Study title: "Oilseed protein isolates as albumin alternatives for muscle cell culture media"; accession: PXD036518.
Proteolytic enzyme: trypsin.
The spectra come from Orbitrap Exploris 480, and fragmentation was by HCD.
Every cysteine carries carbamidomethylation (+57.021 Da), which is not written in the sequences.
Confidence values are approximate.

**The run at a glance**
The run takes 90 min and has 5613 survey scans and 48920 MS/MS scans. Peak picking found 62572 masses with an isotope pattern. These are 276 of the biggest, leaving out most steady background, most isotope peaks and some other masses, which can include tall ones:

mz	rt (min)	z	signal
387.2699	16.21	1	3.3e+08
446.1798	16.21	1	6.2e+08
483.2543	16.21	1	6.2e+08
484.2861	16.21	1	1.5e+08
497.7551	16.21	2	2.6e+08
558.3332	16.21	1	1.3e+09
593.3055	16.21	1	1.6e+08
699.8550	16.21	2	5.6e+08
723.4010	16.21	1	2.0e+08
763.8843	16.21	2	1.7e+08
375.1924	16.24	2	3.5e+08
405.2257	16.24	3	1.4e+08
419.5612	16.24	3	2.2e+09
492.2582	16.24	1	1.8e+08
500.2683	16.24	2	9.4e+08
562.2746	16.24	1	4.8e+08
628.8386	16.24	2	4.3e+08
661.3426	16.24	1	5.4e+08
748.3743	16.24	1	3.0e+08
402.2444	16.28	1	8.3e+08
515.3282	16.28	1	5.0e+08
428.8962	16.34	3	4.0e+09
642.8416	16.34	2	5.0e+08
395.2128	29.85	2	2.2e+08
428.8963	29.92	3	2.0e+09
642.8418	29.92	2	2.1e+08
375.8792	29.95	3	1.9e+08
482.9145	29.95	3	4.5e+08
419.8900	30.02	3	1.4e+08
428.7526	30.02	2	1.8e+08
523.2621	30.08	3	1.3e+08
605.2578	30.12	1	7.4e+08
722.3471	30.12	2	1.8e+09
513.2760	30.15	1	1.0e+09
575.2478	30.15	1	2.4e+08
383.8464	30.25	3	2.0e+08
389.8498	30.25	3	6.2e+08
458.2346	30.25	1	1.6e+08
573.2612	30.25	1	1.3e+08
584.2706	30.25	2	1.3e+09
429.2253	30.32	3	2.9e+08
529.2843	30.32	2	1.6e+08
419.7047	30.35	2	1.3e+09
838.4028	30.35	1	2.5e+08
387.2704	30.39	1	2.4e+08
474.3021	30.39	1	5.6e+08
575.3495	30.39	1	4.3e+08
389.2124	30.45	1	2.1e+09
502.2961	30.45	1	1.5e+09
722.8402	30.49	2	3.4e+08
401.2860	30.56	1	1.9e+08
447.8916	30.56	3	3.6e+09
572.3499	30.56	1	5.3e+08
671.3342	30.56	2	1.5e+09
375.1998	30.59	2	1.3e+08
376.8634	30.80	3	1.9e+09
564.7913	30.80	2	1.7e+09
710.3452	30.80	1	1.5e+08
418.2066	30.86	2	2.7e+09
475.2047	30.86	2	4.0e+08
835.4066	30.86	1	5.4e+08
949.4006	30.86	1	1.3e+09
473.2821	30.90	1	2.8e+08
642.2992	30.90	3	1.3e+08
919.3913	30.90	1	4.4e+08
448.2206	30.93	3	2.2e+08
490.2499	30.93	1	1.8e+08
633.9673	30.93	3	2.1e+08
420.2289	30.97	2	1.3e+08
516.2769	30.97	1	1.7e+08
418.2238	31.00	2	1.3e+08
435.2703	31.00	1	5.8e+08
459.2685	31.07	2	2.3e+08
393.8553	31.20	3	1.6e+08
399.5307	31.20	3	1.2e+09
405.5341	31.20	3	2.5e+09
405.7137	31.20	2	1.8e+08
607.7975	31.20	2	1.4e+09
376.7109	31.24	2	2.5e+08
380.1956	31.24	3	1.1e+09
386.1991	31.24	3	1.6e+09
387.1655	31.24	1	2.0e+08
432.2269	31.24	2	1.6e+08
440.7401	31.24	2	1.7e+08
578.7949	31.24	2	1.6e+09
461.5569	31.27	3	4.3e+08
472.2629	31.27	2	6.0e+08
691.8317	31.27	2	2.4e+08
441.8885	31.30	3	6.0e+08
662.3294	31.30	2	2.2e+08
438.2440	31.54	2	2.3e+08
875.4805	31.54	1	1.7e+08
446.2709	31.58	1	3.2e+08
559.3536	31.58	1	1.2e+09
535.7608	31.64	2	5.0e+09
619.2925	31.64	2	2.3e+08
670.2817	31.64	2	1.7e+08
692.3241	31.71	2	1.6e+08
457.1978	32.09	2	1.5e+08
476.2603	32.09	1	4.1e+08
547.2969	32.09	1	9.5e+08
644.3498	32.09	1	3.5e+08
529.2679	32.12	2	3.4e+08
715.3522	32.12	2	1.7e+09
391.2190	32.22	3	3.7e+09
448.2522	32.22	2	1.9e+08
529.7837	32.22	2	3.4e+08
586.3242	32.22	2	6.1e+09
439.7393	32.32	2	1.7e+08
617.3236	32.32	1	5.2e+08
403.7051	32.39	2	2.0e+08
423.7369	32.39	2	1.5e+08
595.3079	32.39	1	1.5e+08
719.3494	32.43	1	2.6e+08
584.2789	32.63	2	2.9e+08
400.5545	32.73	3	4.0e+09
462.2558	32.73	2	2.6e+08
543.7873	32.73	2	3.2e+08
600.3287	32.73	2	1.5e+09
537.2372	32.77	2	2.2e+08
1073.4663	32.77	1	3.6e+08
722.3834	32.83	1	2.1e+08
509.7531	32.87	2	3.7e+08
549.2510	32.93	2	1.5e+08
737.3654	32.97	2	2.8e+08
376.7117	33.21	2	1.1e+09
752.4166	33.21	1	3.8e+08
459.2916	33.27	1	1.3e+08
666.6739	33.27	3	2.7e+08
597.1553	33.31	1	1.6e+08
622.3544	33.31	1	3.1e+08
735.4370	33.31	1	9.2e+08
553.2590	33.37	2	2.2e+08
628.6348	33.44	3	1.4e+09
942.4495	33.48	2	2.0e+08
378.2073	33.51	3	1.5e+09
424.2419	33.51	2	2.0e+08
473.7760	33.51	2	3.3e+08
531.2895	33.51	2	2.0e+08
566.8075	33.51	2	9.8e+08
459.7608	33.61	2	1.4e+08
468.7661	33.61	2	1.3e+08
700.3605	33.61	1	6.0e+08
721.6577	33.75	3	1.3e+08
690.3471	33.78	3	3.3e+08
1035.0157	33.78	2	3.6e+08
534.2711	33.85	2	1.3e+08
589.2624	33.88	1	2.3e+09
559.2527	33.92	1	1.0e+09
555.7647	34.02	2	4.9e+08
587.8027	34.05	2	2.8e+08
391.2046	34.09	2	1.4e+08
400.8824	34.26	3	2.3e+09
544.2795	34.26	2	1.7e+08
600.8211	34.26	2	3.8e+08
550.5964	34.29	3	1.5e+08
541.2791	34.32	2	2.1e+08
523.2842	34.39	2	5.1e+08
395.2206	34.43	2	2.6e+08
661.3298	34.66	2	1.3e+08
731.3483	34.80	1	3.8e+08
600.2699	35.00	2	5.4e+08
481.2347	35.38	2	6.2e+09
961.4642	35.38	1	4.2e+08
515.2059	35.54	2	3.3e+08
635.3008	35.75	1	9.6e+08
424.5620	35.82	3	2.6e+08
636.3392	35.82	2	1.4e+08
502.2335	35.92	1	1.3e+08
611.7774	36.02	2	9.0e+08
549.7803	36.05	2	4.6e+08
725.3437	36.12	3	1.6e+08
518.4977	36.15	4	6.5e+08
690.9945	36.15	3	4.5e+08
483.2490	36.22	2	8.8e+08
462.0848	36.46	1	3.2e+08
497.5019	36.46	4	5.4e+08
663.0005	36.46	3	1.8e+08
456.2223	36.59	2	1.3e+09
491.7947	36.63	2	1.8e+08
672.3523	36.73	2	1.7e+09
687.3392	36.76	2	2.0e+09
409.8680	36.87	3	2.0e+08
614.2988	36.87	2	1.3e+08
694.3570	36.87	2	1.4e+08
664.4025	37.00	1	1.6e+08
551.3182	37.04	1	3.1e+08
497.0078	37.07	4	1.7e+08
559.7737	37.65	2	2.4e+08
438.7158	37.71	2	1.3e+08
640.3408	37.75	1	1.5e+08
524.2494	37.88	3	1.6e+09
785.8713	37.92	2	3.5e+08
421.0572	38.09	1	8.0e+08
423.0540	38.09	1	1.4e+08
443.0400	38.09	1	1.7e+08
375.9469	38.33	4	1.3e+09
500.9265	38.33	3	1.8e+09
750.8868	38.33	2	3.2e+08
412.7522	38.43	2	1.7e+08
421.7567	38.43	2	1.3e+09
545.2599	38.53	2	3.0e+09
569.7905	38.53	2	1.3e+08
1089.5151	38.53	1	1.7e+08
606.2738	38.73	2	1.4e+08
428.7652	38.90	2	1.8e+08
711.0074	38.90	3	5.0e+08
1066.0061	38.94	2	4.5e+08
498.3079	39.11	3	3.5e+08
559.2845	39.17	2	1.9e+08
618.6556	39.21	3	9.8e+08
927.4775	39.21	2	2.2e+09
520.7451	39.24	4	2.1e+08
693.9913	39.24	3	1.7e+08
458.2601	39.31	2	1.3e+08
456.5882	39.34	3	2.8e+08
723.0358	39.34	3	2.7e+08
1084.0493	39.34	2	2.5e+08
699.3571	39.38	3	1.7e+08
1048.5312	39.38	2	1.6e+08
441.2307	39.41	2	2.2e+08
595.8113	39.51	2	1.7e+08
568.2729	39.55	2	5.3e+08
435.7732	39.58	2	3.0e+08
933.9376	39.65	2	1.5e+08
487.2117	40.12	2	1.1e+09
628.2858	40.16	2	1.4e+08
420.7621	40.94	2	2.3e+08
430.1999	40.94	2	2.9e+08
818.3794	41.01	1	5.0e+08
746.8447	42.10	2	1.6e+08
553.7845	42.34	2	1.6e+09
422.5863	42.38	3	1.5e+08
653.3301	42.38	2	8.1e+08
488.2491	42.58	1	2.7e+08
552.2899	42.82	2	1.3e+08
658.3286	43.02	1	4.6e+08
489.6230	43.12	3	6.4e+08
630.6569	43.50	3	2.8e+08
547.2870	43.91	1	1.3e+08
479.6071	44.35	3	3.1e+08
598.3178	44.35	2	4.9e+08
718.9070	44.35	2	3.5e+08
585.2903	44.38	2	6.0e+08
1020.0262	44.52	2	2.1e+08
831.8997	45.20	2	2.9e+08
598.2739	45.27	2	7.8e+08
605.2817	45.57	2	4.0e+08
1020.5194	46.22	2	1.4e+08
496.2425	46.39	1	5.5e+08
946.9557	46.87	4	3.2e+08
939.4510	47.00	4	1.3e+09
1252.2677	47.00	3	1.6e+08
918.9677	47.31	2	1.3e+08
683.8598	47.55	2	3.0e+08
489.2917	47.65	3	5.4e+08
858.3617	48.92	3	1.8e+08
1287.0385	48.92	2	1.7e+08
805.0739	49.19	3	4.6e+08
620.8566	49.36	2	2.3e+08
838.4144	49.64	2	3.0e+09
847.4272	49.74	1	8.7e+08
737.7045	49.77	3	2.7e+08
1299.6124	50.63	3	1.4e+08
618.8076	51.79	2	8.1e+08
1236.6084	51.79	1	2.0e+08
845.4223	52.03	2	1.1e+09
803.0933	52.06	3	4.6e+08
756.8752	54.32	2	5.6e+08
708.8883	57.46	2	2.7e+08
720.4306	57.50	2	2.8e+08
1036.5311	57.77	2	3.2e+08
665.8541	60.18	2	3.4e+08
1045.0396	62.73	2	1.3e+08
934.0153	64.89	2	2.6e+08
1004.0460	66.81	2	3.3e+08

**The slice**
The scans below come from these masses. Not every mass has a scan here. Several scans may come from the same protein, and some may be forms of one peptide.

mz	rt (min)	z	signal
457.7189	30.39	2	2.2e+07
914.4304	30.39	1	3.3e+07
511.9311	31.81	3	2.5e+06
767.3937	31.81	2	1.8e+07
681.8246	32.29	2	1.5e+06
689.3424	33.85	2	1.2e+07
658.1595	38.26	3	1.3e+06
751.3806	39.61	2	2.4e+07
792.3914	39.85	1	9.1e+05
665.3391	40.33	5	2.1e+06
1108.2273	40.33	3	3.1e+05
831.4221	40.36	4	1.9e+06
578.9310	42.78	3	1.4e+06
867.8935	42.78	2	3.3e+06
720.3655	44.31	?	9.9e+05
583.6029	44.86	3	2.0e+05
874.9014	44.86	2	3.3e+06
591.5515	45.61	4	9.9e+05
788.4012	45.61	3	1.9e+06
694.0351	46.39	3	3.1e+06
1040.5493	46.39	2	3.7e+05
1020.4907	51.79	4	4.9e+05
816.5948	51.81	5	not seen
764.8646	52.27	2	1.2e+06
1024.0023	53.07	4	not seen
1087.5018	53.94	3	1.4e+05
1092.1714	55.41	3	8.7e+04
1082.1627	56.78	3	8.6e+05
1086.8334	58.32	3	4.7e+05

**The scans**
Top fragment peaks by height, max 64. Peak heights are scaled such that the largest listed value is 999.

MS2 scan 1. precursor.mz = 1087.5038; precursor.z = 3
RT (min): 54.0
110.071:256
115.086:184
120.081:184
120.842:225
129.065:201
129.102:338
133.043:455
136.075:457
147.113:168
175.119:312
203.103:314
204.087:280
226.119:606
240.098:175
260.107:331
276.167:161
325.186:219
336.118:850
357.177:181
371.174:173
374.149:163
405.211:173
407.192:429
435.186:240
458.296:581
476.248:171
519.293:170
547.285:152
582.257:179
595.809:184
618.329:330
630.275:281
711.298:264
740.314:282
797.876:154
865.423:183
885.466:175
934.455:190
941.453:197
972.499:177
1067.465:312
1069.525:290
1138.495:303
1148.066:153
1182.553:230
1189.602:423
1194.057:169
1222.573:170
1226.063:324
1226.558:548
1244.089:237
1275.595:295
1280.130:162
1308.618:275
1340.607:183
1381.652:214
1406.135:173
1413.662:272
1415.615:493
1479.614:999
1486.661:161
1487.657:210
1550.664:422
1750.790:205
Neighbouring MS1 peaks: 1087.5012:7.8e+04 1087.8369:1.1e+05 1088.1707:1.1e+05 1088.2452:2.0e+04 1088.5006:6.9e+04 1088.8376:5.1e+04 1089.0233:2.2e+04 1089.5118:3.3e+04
Peaks accounted for: y1 +R 175.119, y2 +T 276.167, y3 +E 405.211, y4 +A 476.248, y5 +A 547.285, y9 1067.465, y10 +A 1138.495, y13 +PED 1479.614, y13^2 740.314, y14 +A 1550.664, y16 +TV 1750.790, y22^2 1182.553, y23^2 +S 1226.063, y24^2 +V 1275.595, y26^2 +FE 1413.662, b3 +YGD 336.118, b4 +V 435.186, b5 +F 582.257, b6 +E 711.298, y14-64 1486.661, y23-64^2 1194.057, y26-64^2 1381.652, b15-17^2 797.876, a4 407.192, F immonium 120.081, Y immonium 136.075, y23^2 isotope 1226.558, y14-64 isotope 1487.657
Top hit: YGDVFEVSGELADKTVAPEDANMM(ox)QAAETR [uncertain, 45%]; or YGDVFEVSGELADKTVAPEDANM(ox)MQAAETR [uncertain, 40%]

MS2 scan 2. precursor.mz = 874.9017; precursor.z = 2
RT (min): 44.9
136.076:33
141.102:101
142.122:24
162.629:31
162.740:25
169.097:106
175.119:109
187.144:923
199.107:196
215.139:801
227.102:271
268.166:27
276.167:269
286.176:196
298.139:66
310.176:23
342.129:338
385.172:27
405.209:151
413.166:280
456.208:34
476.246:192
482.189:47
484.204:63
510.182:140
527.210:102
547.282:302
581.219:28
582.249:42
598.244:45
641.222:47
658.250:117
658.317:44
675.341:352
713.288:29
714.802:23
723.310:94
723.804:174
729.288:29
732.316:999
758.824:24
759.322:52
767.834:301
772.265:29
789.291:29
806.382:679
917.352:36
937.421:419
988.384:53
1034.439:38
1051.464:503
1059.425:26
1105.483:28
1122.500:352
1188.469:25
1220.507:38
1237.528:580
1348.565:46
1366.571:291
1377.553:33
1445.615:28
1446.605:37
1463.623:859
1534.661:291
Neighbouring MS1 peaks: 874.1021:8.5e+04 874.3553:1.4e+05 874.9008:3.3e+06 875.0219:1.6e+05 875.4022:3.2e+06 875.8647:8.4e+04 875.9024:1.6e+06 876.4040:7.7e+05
Peaks accounted for: y1 +R 175.119, y2 +T 276.167, y3 +E 405.209, y4 +A 476.246, y5 +A 547.282, y6 +Q 675.341, y7 +M 806.382, y8 +M 937.421, y9 +N 1051.464, y10 +A 1122.500, y11 +D 1237.528, y12 +E 1366.571, y13 +P 1463.623, y13^2 732.316, y14 +A 1534.661, y14^2 767.834, b2 +TI 215.139, b3 +A 286.176, y6-17 658.317, y9-17 1034.439, y10-17 1105.483, y11-17 1220.507, y12-18 1348.565, y13-18 1445.615, y13-17 1446.605, y13-18^2 723.310, y13-17^2 723.804, y14-18^2 758.824, y14-17^2 759.322, b3-18 268.166, a2 187.144, int(AP-28) 141.102, int(AP) 169.097, int(PE-28) 199.107, int(PE) 227.102, int(APE) 298.139, int(PED) 342.129, int(APED) 413.166, int(PEDAN) 527.210, int(PEDANM) 658.250
Top hit: TIAPEDANMMQAAETR [secure, 99%]

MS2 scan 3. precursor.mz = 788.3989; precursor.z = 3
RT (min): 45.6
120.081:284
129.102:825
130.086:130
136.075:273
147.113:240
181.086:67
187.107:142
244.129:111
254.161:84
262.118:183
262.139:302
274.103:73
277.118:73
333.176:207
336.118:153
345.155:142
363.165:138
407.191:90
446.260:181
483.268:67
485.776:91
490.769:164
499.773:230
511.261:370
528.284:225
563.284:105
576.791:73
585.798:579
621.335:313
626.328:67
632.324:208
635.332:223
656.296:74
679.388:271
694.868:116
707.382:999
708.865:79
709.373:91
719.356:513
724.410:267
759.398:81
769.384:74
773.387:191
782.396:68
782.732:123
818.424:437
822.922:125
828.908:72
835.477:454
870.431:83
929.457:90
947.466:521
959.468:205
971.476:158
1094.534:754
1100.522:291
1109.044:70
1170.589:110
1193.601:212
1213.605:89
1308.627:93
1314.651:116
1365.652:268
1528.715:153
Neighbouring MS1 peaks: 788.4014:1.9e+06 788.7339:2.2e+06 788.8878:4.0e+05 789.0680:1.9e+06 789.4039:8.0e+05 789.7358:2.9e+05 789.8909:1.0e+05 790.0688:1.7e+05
Peaks accounted for: y1 +K 147.113, y2 +D 262.139, y3 +A 333.176, y4 +L 446.260, y6 +GE 632.324, y7 +S 719.356, y8 +V 818.424, y9 +E 947.466, y10 +F 1094.534, y11 +V 1193.601, y12 +D 1308.627, y13 +G 1365.652, y14 +Y 1528.715, y15^2 +K 828.908, b2 +RP 254.161, b4 +QE 511.261, b6 +PV 707.382, b7 +K 835.477, b8^2 +Y 499.773, b9^2 +G 528.284, b10 +D 1170.589, b10^2 585.798, b11^2 +V 635.332, b12^2 +F 708.865, b13^2 +E 773.387, b14^2 +V 822.922, b17^2 +SGE 959.468, b20^2 +LAD 1109.044, y1-18 129.102, y1-17 130.086, y2-18 244.129, y9-18 929.457, b8-18^2 490.769, b10-18^2 576.791, b11-18^2 626.328, b20-17^2 1100.522, a4 483.268, a6 679.388, p-18^3 782.396, int(VS) 187.107, int(SGE) 274.103, int(FE) 277.118, int(YGD) 336.118, F immonium 120.081, Y immonium 136.075, b12^2 isotope 709.373, p-18^3 isotope 782.732
Top hit: RPQEPVKYGDVFEVSGELADK [secure, 99%]

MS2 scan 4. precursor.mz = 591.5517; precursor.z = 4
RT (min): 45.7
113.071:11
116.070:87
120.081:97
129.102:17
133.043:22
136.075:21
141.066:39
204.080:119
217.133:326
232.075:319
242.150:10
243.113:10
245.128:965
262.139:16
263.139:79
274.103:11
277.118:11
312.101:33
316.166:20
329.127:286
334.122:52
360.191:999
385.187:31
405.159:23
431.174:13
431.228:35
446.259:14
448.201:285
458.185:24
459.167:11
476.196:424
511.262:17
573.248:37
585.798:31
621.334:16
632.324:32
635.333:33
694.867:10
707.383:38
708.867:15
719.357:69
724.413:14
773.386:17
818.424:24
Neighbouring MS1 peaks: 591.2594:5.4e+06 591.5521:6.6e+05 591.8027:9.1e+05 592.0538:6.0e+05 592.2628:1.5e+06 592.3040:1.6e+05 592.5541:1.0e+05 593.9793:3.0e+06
Same neutral mass as scan 3, in a different charge state and at about the same time. The peaks in common include that scan's b11^2, b12^2, b13^2, y2, y4, y6, y7 and y8.
Peaks accounted for: y2 +DK 262.139, y4 +LA 446.259, y6 +GE 632.324, y7 +S 719.357, y8 +V 818.424, b4 511.262, b6 +PV 707.383, b10^2 585.798, b11^2 +V 635.333, b12^2 +F 708.867, b13^2 +E 773.386, y1-18 129.102, F immonium 120.081, Y immonium 136.075
Top hit: RPQEPVKYGDVFEVSGELADK [probable, 90%]

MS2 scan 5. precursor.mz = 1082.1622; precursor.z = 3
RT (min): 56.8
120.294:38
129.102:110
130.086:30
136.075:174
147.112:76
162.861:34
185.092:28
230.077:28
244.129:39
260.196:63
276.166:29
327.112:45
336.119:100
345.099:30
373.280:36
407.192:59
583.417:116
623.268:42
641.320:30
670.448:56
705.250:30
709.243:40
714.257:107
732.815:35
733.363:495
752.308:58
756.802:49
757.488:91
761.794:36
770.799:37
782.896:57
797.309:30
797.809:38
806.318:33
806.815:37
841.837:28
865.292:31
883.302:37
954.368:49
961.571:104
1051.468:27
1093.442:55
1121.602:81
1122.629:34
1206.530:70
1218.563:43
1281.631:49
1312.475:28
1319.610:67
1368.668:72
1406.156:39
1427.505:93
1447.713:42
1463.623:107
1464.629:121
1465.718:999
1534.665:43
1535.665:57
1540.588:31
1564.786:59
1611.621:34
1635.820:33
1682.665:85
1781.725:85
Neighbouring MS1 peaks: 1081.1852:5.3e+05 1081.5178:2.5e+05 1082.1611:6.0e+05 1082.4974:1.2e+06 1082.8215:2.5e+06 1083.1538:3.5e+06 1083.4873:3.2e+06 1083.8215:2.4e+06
Peaks accounted for: y2 +TR 276.166, y9 1051.468, y13 1463.623, y14 +A 1534.665, b3 +YGD 336.119, Y immonium 136.075, y13 isotope 1464.629, y14 isotope 1535.665
Top hit: YGDVFEVSGELADKTVAPEDANMMQAAETR [uncertain, 60%]
Probable second peptide in the scan: YDKTDESDENDDLAAVPSCCGFSSPLLIK [z=3] - y1 147.112, y2 260.196, y3 373.280, b3 407.192, y5 583.417, b5 623.268, y6 670.448, b6 752.308, b8 954.368, y9 961.571, y10 1121.602, y11 1281.631, b11 1312.475, y12 1368.668, b12 1427.505, y13 1465.718, b13 1540.588, y14 1564.786, b14 1611.621, y15 1635.820, b15 1682.665, b16 1781.725

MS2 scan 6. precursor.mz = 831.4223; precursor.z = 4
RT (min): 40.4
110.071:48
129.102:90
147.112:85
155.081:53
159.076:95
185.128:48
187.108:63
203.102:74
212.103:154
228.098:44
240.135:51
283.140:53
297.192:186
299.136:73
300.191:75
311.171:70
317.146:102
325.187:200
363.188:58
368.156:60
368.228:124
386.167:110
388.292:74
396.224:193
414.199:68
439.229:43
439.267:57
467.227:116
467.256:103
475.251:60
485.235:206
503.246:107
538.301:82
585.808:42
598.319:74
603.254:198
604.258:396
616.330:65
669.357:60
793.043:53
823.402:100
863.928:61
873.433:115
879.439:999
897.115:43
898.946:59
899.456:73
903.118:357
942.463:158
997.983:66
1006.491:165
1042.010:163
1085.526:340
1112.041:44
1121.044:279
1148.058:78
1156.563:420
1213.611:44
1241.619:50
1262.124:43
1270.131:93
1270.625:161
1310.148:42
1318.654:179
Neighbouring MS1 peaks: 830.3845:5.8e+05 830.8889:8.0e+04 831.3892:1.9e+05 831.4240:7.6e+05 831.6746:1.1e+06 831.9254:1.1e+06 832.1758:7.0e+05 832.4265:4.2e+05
Peaks accounted for: y1 +K 147.112, y3 +KI 388.292, y16^2 898.946, y17^2 +S 942.463, y18^2 +Q 1006.491, y19^2 +A 1042.010, y20^2 +S 1085.526, y21^2 +A 1121.044, y22^2 +A 1156.563, y24^2 +GI 1241.619, y25^2 +G 1270.131, y26^2 +P 1318.654, y26^3 879.439, y27^3 +A 903.118, b2 +AS 159.076, b4 +GT 317.146, b6 +SV 503.246, b7 +I 616.330, y1-18 129.102, y18-17^2 997.983, y21-18^2 1112.041, y22-17^2 1148.058, y26-17^2 1310.148, b4-18 299.136, b5-18 386.167, b6-18 485.235, b7-18 598.319, b8-18 669.357, a6 475.251, int(PG) 155.081, int(IA) 185.128, int(SV) 187.108, int(PGG) 212.103, int(APGG) 283.140, int(SVI) 300.191, int(PGGI) 325.187, int(PGGIA) 396.224, H immonium 110.071, y16^2 isotope 899.456, y25^2 isotope 1270.625
Top hit: ASGTSVIAPGGIAASAQSAANHNATVDRDEDKIK [probable, 90%]

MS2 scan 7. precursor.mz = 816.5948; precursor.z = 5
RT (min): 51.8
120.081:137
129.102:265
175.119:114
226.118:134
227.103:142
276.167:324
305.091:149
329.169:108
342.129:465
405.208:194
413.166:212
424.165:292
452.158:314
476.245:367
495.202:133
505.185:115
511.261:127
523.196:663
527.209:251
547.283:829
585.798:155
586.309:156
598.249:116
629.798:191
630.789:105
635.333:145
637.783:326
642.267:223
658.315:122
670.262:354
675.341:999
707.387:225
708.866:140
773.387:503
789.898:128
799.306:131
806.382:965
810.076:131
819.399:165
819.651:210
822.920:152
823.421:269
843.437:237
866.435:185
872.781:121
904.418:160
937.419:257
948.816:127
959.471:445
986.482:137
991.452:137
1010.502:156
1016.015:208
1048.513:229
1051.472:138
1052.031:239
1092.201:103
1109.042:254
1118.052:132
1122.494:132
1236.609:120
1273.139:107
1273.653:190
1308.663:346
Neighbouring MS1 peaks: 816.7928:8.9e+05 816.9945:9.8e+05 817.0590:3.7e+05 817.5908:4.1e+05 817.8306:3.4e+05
Relative to scan 4, the neutral mass is about 1715.76 Da heavier. Shared peaks include scan 4's b4, b6, b10^2, b11^2, b12^2 and b13^2.
Peaks accounted for: y1 +R 175.119, y2 +T 276.167, y3 +E 405.208, y4 +A 476.245, y5 +A 547.283, y6 +Q 675.341, y7 +M 806.382, y8 +M 937.419, y9 +N 1051.472, y10 +A 1122.494, b4 511.261, b6 +PV 707.387, b10^2 585.798, b11^2 +V 635.333, b12^2 +F 708.866, b13^2 +E 773.387, b14^2 +V 822.920, b15^2 +S 866.435, b17^2 +GE 959.471, b18^2 +L 1016.015, b20^2 +AD 1109.042, b23^2 +KTV 1273.139, b24^2 +A 1308.663, b24^3 872.781, b27^3 +PED 986.482, y6-17 658.315, y6-18^2 329.169, int(PQ) 226.118, int(EP) 227.103, int(PED) 342.129, int(APED) 413.166, int(PEDAN) 527.209, F immonium 120.081, b14^2 isotope 823.421
Top hit: RPQEPVKYGDVFEVSGELADKTVAPEDANMMQAAETR [secure, 99%]

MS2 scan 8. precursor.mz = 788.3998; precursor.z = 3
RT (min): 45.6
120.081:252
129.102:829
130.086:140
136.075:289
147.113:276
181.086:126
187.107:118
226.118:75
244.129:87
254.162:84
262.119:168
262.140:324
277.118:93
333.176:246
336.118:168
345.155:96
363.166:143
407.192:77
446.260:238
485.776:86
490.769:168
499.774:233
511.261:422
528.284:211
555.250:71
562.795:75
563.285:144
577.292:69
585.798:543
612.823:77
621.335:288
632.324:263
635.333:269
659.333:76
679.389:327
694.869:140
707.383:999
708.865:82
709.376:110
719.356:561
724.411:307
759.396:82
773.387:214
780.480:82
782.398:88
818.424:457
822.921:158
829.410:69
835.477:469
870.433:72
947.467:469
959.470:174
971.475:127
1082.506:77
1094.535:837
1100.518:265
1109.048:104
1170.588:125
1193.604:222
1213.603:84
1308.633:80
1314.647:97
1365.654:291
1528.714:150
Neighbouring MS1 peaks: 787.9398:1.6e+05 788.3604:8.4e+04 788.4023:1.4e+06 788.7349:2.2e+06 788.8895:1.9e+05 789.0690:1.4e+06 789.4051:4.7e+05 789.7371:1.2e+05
Same neutral mass as scan 4, in a different charge state and at about the same time. Recurring here: that scan's b11^2, b12^2, b13^2, y2, y4, y6, y7 and y8.
Peaks accounted for: y1 +K 147.113, y2 +D 262.140, y3 +A 333.176, y4 +L 446.260, y6 +GE 632.324, y7 +S 719.356, y8 +V 818.424, y9 +E 947.467, y10 +F 1094.535, y11 +V 1193.604, y12 +D 1308.633, y13 +G 1365.654, y14 +Y 1528.714, b2 +RP 254.162, b4 +QE 511.261, b6 +PV 707.383, b7 +K 835.477, b8^2 +Y 499.774, b9^2 +G 528.284, b10 +D 1170.588, b10^2 585.798, b11^2 +V 635.333, b12^2 +F 708.865, b13^2 +E 773.387, b14^2 +V 822.921, b17^2 +SGE 959.470, b20^2 +LAD 1109.048, y1-18 129.102, y1-17 130.086, y2-18 244.129, b8-18^2 490.769, a6 679.389, p-18^3 782.398, int(VS) 187.107, int(PQ) 226.118, int(FE) 277.118, int(YGD) 336.118, F immonium 120.081, Y immonium 136.075
Top hit: RPQEPVKYGDVFEVSGELADK [secure, 99%]

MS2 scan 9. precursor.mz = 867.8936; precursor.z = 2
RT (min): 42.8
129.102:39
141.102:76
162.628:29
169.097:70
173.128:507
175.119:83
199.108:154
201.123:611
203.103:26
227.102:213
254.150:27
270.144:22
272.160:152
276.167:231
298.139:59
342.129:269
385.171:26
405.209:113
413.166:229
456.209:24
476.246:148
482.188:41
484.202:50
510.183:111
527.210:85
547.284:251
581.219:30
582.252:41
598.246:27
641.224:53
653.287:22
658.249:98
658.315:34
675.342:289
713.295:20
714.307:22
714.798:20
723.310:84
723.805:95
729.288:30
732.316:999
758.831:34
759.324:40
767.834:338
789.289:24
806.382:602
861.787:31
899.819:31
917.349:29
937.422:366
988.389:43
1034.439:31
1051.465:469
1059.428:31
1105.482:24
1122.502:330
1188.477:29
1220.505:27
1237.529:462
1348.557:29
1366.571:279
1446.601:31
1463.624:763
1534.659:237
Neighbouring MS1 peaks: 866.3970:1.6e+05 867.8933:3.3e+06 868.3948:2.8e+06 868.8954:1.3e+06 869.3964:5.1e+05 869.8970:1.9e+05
Compared with scan 7, this peptide measures about 2344.16 Da lighter. Shared peaks include scan 7's y3, y4, y5, y6, y7, y8, y9 and y10.
Peaks accounted for: y1 +R 175.119, y2 +T 276.167, y3 +E 405.209, y4 +A 476.246, y5 +A 547.284, y6 +Q 675.342, y7 +M 806.382, y8 +M 937.422, y9 +N 1051.465, y10 +A 1122.502, y11 +D 1237.529, y12 +E 1366.571, y13 +P 1463.624, y13^2 732.316, y14 +A 1534.659, y14^2 767.834, b2 +TV 201.123, b3 +A 272.160, y6-17 658.315, y9-17 1034.439, y10-17 1105.482, y11-17 1220.505, y12-18 1348.557, y13-17 1446.601, y13-18^2 723.310, y13-17^2 723.805, y14-18^2 758.831, y14-17^2 759.324, b3-18 254.150, a2 173.128, int(AP-28) 141.102, int(AP) 169.097, int(PE-28) 199.108, int(PE) 227.102, int(APE) 298.139, int(PED) 342.129, int(APED) 413.166, int(PEDAN) 527.210, int(PEDANM) 658.249
Top hit: TVAPEDANMMQAAETR [secure, 99%]

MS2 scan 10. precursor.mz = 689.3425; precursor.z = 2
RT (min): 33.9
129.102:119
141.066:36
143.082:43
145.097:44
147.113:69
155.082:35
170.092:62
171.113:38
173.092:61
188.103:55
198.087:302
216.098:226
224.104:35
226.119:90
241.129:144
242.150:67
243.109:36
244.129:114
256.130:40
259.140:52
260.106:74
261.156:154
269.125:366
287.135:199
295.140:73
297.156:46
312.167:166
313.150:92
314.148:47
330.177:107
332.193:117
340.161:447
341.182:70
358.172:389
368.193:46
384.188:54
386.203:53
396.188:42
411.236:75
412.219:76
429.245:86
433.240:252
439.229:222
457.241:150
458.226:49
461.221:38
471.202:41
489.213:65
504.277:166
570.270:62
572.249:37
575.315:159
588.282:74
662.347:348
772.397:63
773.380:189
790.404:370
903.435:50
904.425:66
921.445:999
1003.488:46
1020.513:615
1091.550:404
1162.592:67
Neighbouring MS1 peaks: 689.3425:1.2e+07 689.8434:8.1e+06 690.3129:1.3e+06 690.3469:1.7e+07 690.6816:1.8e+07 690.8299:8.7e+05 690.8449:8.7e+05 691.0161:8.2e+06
Peaks accounted for: y1 +K 147.113, y2 +N 261.156, y3 +A 332.193, y4 +T 433.240, y5 +A 504.277, y6 +A 575.315, y7 +S 662.347, y8 +Q 790.404, y9 +M 921.445, y10 +V 1020.513, y11 +A 1091.550, y12 +A 1162.592, b3 +GGT 216.098, b4 +A 287.135, b5 +A 358.172, b6 +V 457.241, b7 +M 588.282, y1-18 129.102, y2-17 244.129, y8-18 772.397, y8-17 773.380, y9-18 903.435, y9-17 904.425, y10-17 1003.488, b3-18 198.087, b4-18 269.125, b5-18 340.161, b6-18 439.229, b7-18 570.270, a3 188.103, a4 259.140, a5 330.177, a6 429.245, int(AA) 143.082, int(TA-28) 145.097, int(TA-18) 155.082, int(AV) 171.113, int(TA) 173.092, int(AAV) 242.150, int(MQ) 260.106
Top hit: GGTAAVMQSAATANK [secure, 99%]

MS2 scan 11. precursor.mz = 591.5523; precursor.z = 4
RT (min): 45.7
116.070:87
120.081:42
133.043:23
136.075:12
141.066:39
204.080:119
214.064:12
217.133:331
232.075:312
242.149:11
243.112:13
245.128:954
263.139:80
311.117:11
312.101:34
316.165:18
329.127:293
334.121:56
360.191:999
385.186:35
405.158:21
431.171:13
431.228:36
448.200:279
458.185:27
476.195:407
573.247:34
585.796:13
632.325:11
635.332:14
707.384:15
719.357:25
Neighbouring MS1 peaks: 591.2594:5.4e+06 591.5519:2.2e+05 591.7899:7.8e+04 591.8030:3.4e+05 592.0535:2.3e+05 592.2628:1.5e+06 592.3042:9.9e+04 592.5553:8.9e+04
The same precursor as scan 4 and at about the same time. Recurring here: that scan's b6, b10^2, b11^2, y6 and y7.
Peaks accounted for: y6 632.325, y7 +S 719.357, b6 707.384, b10^2 585.796, b11^2 +V 635.332, F immonium 120.081, Y immonium 136.075
Top hit: RPQEPVKYGDVFEVSGELADK [probable, 90%]

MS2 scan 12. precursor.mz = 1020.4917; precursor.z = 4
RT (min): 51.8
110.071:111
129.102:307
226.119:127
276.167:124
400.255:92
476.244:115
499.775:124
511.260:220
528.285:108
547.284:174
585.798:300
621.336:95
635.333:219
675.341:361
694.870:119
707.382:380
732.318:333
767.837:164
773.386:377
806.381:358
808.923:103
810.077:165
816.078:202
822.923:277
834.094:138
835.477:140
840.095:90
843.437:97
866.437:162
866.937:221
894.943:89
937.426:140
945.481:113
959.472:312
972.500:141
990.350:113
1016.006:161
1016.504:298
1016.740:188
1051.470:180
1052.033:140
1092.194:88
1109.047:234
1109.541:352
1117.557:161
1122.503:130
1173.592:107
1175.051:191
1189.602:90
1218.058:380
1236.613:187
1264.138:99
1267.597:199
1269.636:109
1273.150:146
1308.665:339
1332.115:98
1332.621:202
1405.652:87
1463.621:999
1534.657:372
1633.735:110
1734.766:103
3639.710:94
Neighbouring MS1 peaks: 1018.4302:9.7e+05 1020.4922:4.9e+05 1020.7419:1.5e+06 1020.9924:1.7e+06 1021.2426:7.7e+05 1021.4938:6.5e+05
Same neutral mass as scan 7, in a different charge state and at about the same time. Shared peaks include scan 7's y2, y4, y5, y6, y7, y8, y9 and y10.
Peaks accounted for: y2 +TR 276.167, y4 +AE 476.244, y5 +A 547.284, y6 +Q 675.341, y7 +M 806.381, y8 +M 937.426, y9 +N 1051.470, y10 +A 1122.503, y13 +PED 1463.621, y13^2 732.318, y14 +A 1534.657, y14^2 767.837, y15 +V 1633.735, y16 +T 1734.766, y23^2 1218.058, y24^2 +V 1267.597, y25^2 +E 1332.115, y26^2 +F 1405.652, b4 511.260, b6 +PV 707.382, b7 +K 835.477, b8^2 +Y 499.775, b9^2 +G 528.285, b10^2 +D 585.798, b11^2 +V 635.333, b13^2 +FE 773.386, b14^2 +V 822.923, b15^2 +S 866.437, b16^2 +G 894.943, b17^2 +E 959.472, b18^2 +L 1016.006, b20^2 +AD 1109.047, b22^3 +KT 816.078, b23^2 +V 1273.150, b24^2 +A 1308.665, b23-18^2 1264.138, int(PQ) 226.119, int(KTVA) 400.255, b15^2 isotope 866.937, b18^2 isotope 1016.504, b20^2 isotope 1109.541, y25^2 isotope 1332.621
Top hit: RPQEPVKYGDVFEVSGELADKTVAPEDANMMQAAETR [secure, 99%]

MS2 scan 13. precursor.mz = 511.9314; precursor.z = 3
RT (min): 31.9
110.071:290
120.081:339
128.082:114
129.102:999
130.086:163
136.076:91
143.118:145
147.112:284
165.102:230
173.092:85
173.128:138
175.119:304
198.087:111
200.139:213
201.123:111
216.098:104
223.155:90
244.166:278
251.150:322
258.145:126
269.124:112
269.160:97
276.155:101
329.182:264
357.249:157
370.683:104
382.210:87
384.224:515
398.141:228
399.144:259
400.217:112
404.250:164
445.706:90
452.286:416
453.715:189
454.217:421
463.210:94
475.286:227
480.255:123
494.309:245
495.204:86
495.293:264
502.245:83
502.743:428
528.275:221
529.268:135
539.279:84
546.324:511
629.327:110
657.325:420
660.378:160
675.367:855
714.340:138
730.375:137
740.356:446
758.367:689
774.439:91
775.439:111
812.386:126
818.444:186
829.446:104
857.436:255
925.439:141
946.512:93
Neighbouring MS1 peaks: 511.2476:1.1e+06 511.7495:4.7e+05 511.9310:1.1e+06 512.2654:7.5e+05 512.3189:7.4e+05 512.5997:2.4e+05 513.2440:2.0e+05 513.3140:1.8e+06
Against scan 10, the neutral mass is about 156.10 Da heavier. Recurring here: that scan's b3. Moved by the same mass: scan 10's y5 to 660.378 (y6 here), y7 to 818.444 (y8 here), y8 to 946.512 (y9 here).
Peaks accounted for: y1 +R 175.119, y6 660.378, y8 +SA 818.444, y9 +Q 946.512, y10^2 +M 539.279, b3 +GGT 216.098, y15-17^2 730.375, b3-18 198.087, b4-18 269.124
Top hit: GGTAAVMQSAATANKR [probable, 90%]

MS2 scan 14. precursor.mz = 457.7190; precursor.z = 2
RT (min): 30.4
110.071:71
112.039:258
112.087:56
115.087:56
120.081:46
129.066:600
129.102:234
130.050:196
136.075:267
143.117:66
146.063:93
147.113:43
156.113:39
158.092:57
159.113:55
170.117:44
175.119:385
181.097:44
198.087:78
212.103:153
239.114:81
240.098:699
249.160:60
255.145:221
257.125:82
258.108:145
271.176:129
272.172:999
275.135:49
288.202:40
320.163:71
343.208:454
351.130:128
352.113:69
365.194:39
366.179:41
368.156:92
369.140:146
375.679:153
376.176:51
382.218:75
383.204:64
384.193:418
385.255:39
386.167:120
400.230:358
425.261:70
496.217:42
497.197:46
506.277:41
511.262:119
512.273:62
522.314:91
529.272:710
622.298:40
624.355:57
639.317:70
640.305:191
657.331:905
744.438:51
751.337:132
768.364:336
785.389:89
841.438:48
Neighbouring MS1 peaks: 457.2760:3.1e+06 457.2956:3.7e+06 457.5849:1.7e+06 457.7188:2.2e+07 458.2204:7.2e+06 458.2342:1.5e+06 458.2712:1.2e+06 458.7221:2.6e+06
Peaks accounted for: y1 +R 175.119, y2 +P 272.172, y3 +Q 400.230, y4 +E 529.272, y5 +Q 657.331, y6 +Q 785.389, b1 +(ac)-S 130.050, b2 +Q 258.108, b3 +Q 386.167, y1-17 158.092, y2-17 255.145, y3-18 382.218, y3-17 383.204, y4-18 511.262, y5-18 639.317, y5-17 640.305, y5-18^2 320.163, y6-17 768.364, y6-18^2 384.193, b2-18 240.098, b3-18 368.156, b3-17 369.140, b4-18 497.197, int(QQ) 257.125, R-17 immonium 112.087
Top hit: (ac)-SQQEQPR [secure, 99%]

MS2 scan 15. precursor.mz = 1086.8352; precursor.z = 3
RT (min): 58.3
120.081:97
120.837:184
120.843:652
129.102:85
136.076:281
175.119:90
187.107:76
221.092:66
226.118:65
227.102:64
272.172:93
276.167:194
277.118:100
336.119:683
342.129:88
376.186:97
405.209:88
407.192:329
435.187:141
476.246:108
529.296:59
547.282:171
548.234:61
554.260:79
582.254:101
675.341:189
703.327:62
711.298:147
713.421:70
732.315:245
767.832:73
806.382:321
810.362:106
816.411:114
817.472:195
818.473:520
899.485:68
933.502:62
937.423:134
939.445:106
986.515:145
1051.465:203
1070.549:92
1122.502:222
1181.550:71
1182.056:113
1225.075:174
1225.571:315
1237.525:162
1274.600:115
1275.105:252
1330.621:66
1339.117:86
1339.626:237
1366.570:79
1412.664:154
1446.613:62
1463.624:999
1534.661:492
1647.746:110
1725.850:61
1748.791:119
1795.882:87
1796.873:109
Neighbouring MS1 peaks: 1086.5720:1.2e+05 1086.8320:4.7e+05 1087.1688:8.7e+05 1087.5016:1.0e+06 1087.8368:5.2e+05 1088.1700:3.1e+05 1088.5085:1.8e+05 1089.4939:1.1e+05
Relative to scan 2, the neutral mass is about 1509.69 Da heavier. Shared peaks include that scan's y9, y10, y11, y12, y13, y13^2, y14 and y14^2. Shifted by that mass: scan 2's b3 to 1795.882 (b17 here).
Peaks accounted for: y1 +R 175.119, y2 +T 276.167, y3 +E 405.209, y4 +A 476.246, y5 +A 547.282, y6 +Q 675.341, y7 +M 806.382, y8 +M 937.423, y9 +N 1051.465, y10 +A 1122.502, y11 +D 1237.525, y12 +E 1366.570, y13 +P 1463.624, y13^2 732.315, y14 +A 1534.661, y14^2 767.832, y15 +I 1647.746, y16 +T 1748.791, y22^2 1181.550, y23^2 +S 1225.075, y24^2 +V 1274.600, y25^2 +E 1339.117, y26^2 +F 1412.664, b2 +YG 221.092, b3 +D 336.119, b4 +V 435.187, b5 +F 582.254, b6 +E 711.298, b7 +V 810.362, b17 1795.882, y25-17^2 1330.621, a4 407.192, a5 554.260, int(VS) 187.107, int(PE) 227.102, int(FE) 277.118, int(PED) 342.129, int(VFE) 376.186, F immonium 120.081, Y immonium 136.076, y22^2 isotope 1182.056, y23^2 isotope 1225.571, y24^2 isotope 1275.105, y25^2 isotope 1339.626, b17 isotope 1796.873
Top hit: YGDVFEVSGELADKTIAPEDANMMQAAETR [secure, 99%]

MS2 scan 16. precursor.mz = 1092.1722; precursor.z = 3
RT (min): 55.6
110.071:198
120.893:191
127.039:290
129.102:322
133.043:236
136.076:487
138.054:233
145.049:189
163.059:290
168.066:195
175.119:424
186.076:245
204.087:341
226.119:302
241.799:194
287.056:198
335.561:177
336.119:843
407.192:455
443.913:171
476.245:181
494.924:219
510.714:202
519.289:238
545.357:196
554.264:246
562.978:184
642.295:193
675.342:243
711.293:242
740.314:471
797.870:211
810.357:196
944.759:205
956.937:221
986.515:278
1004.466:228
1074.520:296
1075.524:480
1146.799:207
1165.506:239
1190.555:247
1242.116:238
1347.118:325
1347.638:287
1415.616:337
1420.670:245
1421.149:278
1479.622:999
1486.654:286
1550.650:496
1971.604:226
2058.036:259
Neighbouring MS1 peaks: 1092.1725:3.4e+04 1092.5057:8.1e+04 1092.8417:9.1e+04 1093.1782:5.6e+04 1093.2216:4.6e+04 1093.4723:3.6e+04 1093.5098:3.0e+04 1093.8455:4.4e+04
Peaks accounted for: no assignments
Top hit: unidentified

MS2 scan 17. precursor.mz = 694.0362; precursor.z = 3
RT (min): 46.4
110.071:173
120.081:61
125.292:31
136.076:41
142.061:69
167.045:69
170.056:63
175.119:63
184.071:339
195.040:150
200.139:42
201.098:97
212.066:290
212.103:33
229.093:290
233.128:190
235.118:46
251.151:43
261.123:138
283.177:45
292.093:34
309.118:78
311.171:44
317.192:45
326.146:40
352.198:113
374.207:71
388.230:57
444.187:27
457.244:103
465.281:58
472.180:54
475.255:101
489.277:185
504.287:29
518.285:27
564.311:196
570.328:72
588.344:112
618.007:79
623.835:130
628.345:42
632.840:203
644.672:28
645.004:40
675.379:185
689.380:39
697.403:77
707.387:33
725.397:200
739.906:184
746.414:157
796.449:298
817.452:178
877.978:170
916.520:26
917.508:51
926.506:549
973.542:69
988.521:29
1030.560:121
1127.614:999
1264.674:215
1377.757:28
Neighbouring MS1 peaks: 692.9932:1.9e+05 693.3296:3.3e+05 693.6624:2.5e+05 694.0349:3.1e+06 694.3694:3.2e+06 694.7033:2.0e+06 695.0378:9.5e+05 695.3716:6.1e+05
Peaks accounted for: y1 +R 175.119, y3 +AA 317.192, y4 +A 388.230, y5 +T 489.277, y6 +V 588.344, y7 +S 675.379, y8 +A 746.414, y9 +A 817.452, y10 +V 916.520, y11 +G 973.542, y12 +G 1030.560, y13 +P 1127.614, y13^2 564.311, y14 +H 1264.674, y14^2 632.840, y15 +I 1377.757, y15^2 689.380, y16^2 +T 739.906, y17^2 +L 796.449, y18^2 +Y 877.978, y19^2 +P 926.506, y19^3 618.007, b2 +NN 229.093, b3 +P 326.146, y14-18^2 623.835, y19-18^2 917.508, b2-17 212.066, b3-17 309.118, b4-17 472.180, a2 201.098, int(NP) 212.103, int(PY-28) 233.128, int(HP) 235.118, int(IH) 251.151, int(PY) 261.123, int(PGGV) 311.171, int(TIH) 352.198, int(PYL) 374.207, int(LTIH) 465.281, int(PYLT) 475.255, int(PYLTIH) 725.397, H immonium 110.071, Y immonium 136.076
Top hit: NNPYLTIHPGGVAASVTAAAR [secure, 99%]

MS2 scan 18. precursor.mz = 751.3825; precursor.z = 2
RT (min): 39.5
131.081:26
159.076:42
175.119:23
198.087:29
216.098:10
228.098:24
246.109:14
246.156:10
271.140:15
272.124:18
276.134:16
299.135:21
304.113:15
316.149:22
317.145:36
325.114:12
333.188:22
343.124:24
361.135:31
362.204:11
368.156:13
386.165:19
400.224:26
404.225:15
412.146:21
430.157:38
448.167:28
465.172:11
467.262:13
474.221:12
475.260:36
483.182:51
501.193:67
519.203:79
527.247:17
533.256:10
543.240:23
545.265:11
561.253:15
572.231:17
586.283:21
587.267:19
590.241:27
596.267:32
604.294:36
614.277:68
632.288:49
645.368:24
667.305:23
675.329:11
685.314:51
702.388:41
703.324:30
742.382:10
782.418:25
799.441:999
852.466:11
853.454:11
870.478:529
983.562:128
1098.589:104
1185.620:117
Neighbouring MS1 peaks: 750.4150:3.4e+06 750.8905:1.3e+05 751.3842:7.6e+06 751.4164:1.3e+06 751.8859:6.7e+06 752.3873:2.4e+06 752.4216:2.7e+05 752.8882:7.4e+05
Peaks accounted for: y1 +R 175.119, y2 +A 246.156, y3 +S 333.188, y4 +A 404.225, y5 +A 475.260, y7 +GI 645.368, y8 +G 702.388, y9 +P 799.441, y9^2 400.224, y10 +A 870.478, y11 +I 983.562, y12 +D 1098.589, y13 +S 1185.620, b2 +AS 159.076, b3 +G 216.098, b4 +T 317.145, b6 +SD 519.203, b7 +I 632.288, b8 +A 703.324, y9-17 782.418, y10-18 852.466, y10-17 853.454, b3-18 198.087, b4-18 299.135, b5-18 386.165, b6-18 501.193, b7-18 614.277, b8-18 685.314, a2 131.081, a7 604.294, a8 675.329, p-18^2 742.382, int(SGT-18) 228.098, int(SGT) 246.109, int(TSD) 304.113, int(SDI) 316.149, int(GTSD) 361.135, int(PGGIAA) 467.262
Top hit: ASGTSDIAPGGIAASAR [secure, 99%]

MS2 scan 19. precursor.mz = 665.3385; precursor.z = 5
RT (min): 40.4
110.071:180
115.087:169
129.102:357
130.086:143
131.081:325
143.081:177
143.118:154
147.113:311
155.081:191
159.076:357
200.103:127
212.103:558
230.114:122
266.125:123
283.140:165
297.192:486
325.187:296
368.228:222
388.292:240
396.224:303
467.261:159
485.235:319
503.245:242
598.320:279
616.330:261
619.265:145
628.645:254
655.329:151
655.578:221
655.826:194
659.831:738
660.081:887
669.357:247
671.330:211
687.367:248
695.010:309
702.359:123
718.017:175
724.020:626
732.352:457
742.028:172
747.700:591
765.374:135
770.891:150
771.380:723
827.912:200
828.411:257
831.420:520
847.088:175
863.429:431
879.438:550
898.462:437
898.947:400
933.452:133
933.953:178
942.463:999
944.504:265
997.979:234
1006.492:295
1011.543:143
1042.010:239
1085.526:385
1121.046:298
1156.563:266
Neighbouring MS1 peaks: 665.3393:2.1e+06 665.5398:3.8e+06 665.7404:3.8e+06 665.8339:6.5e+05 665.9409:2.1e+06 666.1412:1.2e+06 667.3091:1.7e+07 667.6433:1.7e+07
The same neutral mass as scan 6, in a different charge state and at about the same time. The peaks in common include scan 6's y16^2, y17^2, y18^2, y19^2, y20^2, y21^2, y22^2 and y26^3.
Peaks accounted for: y1 +K 147.113, y3 +KI 388.292, y12^2 702.359, y13^2 +H 770.891, y14^2 +N 827.912, y15^2 +A 863.429, y16^2 +A 898.947, y17^2 +S 942.463, y17^3 628.645, y18^2 +Q 1006.492, y18^3 671.330, y19^2 +A 1042.010, y19^3 695.010, y20^2 +S 1085.526, y20^3 724.020, y21^2 +A 1121.046, y21^3 747.700, y22^2 +A 1156.563, y22^3 771.380, y25^3 +GGI 847.088, y26^3 +P 879.438, b2 +AS 159.076, b6 503.245, b7 +I 616.330, b8 +A 687.367, b11 +PGG 898.462, b12 +I 1011.543, y1-18 129.102, y1-17 130.086, y17-18^2 933.452, y17-17^2 933.953, y18-17^2 997.979, b6-18 485.235, b7-18 598.320, b8-18 669.357, a2 131.081, p^4 831.420, int(AA-28) 115.087, int(AA) 143.081, int(PG) 155.081, int(AQ) 200.103, int(PGG) 212.103, int(AAS) 230.114, int(APGG) 283.140, int(PGGI) 325.187, int(PGGIA) 396.224, int(PGGIAA) 467.261, H immonium 110.071, y14^2 isotope 828.411
Top hit: ASGTSVIAPGGIAASAQSAANHNATVDRDEDKIK [secure, 99%]

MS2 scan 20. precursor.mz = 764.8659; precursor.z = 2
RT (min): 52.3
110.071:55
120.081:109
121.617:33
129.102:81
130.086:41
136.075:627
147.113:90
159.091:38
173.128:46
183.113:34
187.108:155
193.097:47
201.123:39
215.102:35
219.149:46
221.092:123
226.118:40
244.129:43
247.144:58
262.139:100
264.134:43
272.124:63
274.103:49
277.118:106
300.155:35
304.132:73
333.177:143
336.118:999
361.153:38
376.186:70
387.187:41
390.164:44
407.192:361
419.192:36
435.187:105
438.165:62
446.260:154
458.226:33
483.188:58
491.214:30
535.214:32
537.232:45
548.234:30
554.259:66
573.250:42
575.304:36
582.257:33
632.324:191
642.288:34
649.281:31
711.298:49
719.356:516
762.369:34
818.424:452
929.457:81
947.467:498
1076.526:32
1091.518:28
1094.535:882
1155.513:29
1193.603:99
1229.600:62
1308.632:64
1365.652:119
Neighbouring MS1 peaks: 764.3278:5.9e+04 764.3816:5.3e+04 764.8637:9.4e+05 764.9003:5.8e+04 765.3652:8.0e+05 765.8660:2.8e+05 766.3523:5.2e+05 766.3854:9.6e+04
Relative to scan 3, this peptide measures about 834.46 Da lighter. Shared peaks include scan 3's y6, y7, y8, y9, y10, y11, y12 and y13.
Peaks accounted for: y1 +K 147.113, y2 +D 262.139, y3 +A 333.177, y4 +L 446.260, y5 +E 575.304, y6 +G 632.324, y7 +S 719.356, y8 +V 818.424, y9 +E 947.467, y10 +F 1094.535, y11 +V 1193.603, y12 +D 1308.632, y13 +G 1365.652, b2 +YG 221.092, b3 +D 336.118, b4 +V 435.187, b5 +F 582.257, b6 +E 711.298, y1-18 129.102, y1-17 130.086, y2-18 244.129, y9-18 929.457, y10-18 1076.526, a2 193.097, a4 407.192, a5 554.259, int(VS) 187.108, int(DV) 215.102, int(VF-28) 219.149, int(VF) 247.144, int(GDV) 272.124, int(SGE) 274.103, int(FE) 277.118, int(GEL) 300.155, int(VFE) 376.186, int(SGEL) 387.187, int(GDVF) 419.192, int(DVFE) 491.214, F immonium 120.081, Y immonium 136.075
Top hit: YGDVFEVSGELADK [secure, 99%]

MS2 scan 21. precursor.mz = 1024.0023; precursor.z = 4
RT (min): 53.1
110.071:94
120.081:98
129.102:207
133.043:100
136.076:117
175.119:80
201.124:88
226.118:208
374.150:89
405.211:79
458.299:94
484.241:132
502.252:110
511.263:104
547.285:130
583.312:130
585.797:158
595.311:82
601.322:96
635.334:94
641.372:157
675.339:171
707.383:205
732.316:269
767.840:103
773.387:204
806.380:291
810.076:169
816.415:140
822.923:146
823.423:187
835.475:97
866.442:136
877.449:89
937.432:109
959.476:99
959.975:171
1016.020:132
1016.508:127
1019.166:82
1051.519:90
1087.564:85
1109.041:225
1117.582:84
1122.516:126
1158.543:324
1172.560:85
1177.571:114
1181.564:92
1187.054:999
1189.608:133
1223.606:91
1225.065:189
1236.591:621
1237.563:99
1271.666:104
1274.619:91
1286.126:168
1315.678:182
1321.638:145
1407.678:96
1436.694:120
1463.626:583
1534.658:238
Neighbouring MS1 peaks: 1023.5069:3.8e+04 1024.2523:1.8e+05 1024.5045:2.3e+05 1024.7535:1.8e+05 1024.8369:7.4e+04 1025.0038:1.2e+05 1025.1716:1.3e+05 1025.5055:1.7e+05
Compared with scan 15, the neutral mass is about 834.50 Da heavier. Shared peaks include scan 15's y10, y13, y13^2, y14, y14^2, y22^2, y23^2 and y24^2.
Peaks accounted for: y1 +R 175.119, y3 +ET 405.211, y5 +AA 547.285, y6 +Q 675.339, y7 +M 806.380, y8 +M 937.432, y10 +AN 1122.516, y13 +PED 1463.626, y13^2 732.316, y14 +A 1534.658, y14^2 767.840, y22^2 1181.564, y23^2 +S 1225.065, y24^2 +V 1274.619, b4 511.263, b6 +PV 707.383, b7 +K 835.475, b10^2 +YGD 585.797, b11^2 +V 635.334, b13^2 +FE 773.387, b14^2 +V 822.923, b15^2 +S 866.442, b17^2 +GE 959.476, b18^2 +L 1016.020, b19^2 +A 1051.519, b20^2 +D 1109.041, b22^2 +KT 1223.606, b24^2 +IA 1315.678, b24^3 877.449, y22-18^2 1172.560, b23-17^2 1271.666, int(PQ) 226.118, F immonium 120.081, Y immonium 136.076, b14^2 isotope 823.423, b17^2 isotope 959.975
Top hit: RPQEPVKYGDVFEVSGELADKTIAPEDANMMQAAETR [probable, 90%]

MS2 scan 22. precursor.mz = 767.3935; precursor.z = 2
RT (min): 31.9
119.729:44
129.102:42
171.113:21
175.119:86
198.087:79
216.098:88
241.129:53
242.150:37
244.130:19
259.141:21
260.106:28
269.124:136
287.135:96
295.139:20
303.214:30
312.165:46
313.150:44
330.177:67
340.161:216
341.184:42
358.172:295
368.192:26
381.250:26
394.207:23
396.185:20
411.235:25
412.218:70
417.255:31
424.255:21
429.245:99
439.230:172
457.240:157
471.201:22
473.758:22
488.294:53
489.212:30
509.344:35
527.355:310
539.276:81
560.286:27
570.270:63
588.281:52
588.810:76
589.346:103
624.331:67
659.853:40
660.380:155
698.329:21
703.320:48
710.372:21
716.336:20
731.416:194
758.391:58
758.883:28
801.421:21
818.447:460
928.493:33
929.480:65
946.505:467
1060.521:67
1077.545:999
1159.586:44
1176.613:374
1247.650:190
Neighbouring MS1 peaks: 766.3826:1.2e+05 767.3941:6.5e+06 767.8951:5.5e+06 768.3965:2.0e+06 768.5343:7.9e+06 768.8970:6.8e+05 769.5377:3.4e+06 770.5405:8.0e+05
The same neutral mass as scan 13, in a different charge state and at about the same time. Recurring here: scan 13's b3, y1, y6, y8, y9 and y10^2.
Peaks accounted for: y1 +R 175.119, y2 +K 303.214, y3 +N 417.255, y4 +A 488.294, y5 +T 589.346, y6 +A 660.380, y7 +A 731.416, y8 +S 818.447, y9 +Q 946.505, y9^2 473.758, y10 +M 1077.545, y10^2 539.276, y11 +V 1176.613, y11^2 588.810, y12 +A 1247.650, y12^2 624.331, y13^2 +A 659.853, y14^2 +T 710.372, b3 +GGT 216.098, b4 +A 287.135, b5 +A 358.172, b6 +V 457.240, b7 +M 588.281, b8 +Q 716.336, y8-17 801.421, y9-18 928.493, y9-17 929.480, y10-17 1060.521, y11-17 1159.586, b3-18 198.087, b4-18 269.124, b5-18 340.161, b6-18 439.230, b7-18 570.270, b8-18 698.329, a4 259.141, a5 330.177, a6 429.245, a7 560.286, p-18^2 758.391, p-17^2 758.883, int(AV) 171.113, int(AAV) 242.150, int(TAA) 244.130, int(MQ) 260.106
Top hit: GGTAAVMQSAATANKR [secure, 99%]

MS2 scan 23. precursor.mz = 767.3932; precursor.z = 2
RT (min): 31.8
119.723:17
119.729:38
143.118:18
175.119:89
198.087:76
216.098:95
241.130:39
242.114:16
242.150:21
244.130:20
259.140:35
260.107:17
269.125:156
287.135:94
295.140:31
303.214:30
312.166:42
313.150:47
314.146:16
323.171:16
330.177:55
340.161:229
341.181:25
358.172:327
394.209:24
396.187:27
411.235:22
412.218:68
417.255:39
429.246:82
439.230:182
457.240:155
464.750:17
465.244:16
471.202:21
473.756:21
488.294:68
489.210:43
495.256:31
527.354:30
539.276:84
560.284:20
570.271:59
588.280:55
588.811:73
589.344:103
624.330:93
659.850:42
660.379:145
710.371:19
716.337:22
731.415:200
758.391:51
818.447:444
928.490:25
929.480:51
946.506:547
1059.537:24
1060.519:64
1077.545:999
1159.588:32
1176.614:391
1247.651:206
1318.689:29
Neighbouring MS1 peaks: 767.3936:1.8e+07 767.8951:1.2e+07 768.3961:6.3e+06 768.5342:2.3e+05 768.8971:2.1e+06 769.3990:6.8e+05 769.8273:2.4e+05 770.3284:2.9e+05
Same neutral mass as scan 13, at another charge and at about the same time. Recurring here: that scan's b3, y1, y6, y8, y9 and y10^2.
Peaks accounted for: y1 +R 175.119, y2 +K 303.214, y3 +N 417.255, y4 +A 488.294, y5 +T 589.344, y6 +A 660.379, y7 +A 731.415, y8 +S 818.447, y9 +Q 946.506, y9^2 473.756, y10 +M 1077.545, y10^2 539.276, y11 +V 1176.614, y11^2 588.811, y12 +A 1247.651, y12^2 624.330, y13 +A 1318.689, y13^2 659.850, y14^2 +T 710.371, b3 +GGT 216.098, b4 +A 287.135, b5 +A 358.172, b6 +V 457.240, b7 +M 588.280, b8 +Q 716.337, y9-18 928.490, y9-17 929.480, y9-18^2 464.750, y9-17^2 465.244, y10-18 1059.537, y10-17 1060.519, y11-17 1159.588, b3-18 198.087, b4-18 269.125, b5-18 340.161, b6-18 439.230, b7-18 570.271, a4 259.140, a5 330.177, a6 429.246, a7 560.284, p-18^2 758.391, int(AAV) 242.150, int(TAA) 244.130, int(MQ) 260.107
Top hit: GGTAAVMQSAATANKR [secure, 99%]

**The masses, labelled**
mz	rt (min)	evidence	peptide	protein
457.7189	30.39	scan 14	(ac)-SQQEQPR	SMP domain-containing protein (A0ABQ8DBS2)
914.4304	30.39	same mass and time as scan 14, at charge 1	(ac)-SQQEQPR	SMP domain-containing protein (A0ABQ8DBS2)
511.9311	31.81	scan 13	GGTAAVMQSAATANKR	SMP domain-containing protein (A0ABQ8DBS2)
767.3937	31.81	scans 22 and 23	GGTAAVMQSAATANKR	SMP domain-containing protein (A0ABQ8DBS2)
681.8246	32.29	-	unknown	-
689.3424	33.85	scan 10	GGTAAVMQSAATANK	SMP domain-containing protein (A0ABQ8DBS2)
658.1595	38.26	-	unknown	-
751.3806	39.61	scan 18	ASGTSDIAPGGIAASAR	a variant or close relative of SMP domain-containing protein (A0ABQ8DBS2)
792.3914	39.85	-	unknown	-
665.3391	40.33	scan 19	ASGTSVIAPGGIAASAQSAANHNATVDRDEDKIK	a variant or close relative of SMP domain-containing protein (A0ABQ8DBS2)
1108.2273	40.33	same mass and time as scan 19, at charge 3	ASGTSVIAPGGIAASAQSAANHNATVDRDEDKIK	a variant or close relative of SMP domain-containing protein (A0ABQ8DBS2)
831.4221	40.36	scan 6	ASGTSVIAPGGIAASAQSAANHNATVDRDEDKIK	a variant or close relative of SMP domain-containing protein (A0ABQ8DBS2)
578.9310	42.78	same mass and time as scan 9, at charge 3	TVAPEDANMMQAAETR	SMP domain-containing protein (A0ABQ8DBS2)
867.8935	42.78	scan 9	TVAPEDANMMQAAETR	SMP domain-containing protein (A0ABQ8DBS2)
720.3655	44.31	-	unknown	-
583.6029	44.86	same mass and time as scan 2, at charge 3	TIAPEDANMMQAAETR	a variant or close relative of SMP domain-containing protein (A0ABQ8DBS2)
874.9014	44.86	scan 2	TIAPEDANMMQAAETR	a variant or close relative of SMP domain-containing protein (A0ABQ8DBS2)
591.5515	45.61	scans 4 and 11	RPQEPVKYGDVFEVSGELADK	SMP domain-containing protein (A0ABQ8DBS2)
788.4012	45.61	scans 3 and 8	RPQEPVKYGDVFEVSGELADK	SMP domain-containing protein (A0ABQ8DBS2)
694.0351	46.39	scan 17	NNPYLTIHPGGVAASVTAAAR	a variant or close relative of SMP domain-containing protein (A0ABQ8DBS2)
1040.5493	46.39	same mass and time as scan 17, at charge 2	NNPYLTIHPGGVAASVTAAAR	a variant or close relative of SMP domain-containing protein (A0ABQ8DBS2)
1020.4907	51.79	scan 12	RPQEPVKYGDVFEVSGELADKTVAPEDANMMQAAETR	SMP domain-containing protein (A0ABQ8DBS2)
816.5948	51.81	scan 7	RPQEPVKYGDVFEVSGELADKTVAPEDANMMQAAETR	SMP domain-containing protein (A0ABQ8DBS2)
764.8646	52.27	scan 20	YGDVFEVSGELADK	SMP domain-containing protein (A0ABQ8DBS2)
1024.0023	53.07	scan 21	RPQEPVKYGDVFEVSGELADKTIAPEDANMMQAAETR	a variant or close relative of SMP domain-containing protein (A0ABQ8DBS2)
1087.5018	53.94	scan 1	YGDVFEVSGELADKTVAPEDANMM(ox)QAAETR (site uncertain)	SMP domain-containing protein (A0ABQ8DBS2)
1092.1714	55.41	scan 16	unknown	-
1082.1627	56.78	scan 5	YGDVFEVSGELADKTVAPEDANMMQAAETR (uncertain)	SMP domain-containing protein (A0ABQ8DBS2), if the peptide is right
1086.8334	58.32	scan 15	YGDVFEVSGELADKTIAPEDANMMQAAETR	a variant or close relative of SMP domain-containing protein (A0ABQ8DBS2)

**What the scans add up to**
- Scans 1, 2, 3, 4, 6, 7, 8, 9, 10, 11, 12, 13, 14, 15, 17, 18, 19, 20, 21, 22 and 23: 14 peptides of SMP domain-containing protein (HID58_018929, A0ABQ8DBS2) or of its close relatives. Scan 5 may belong here too.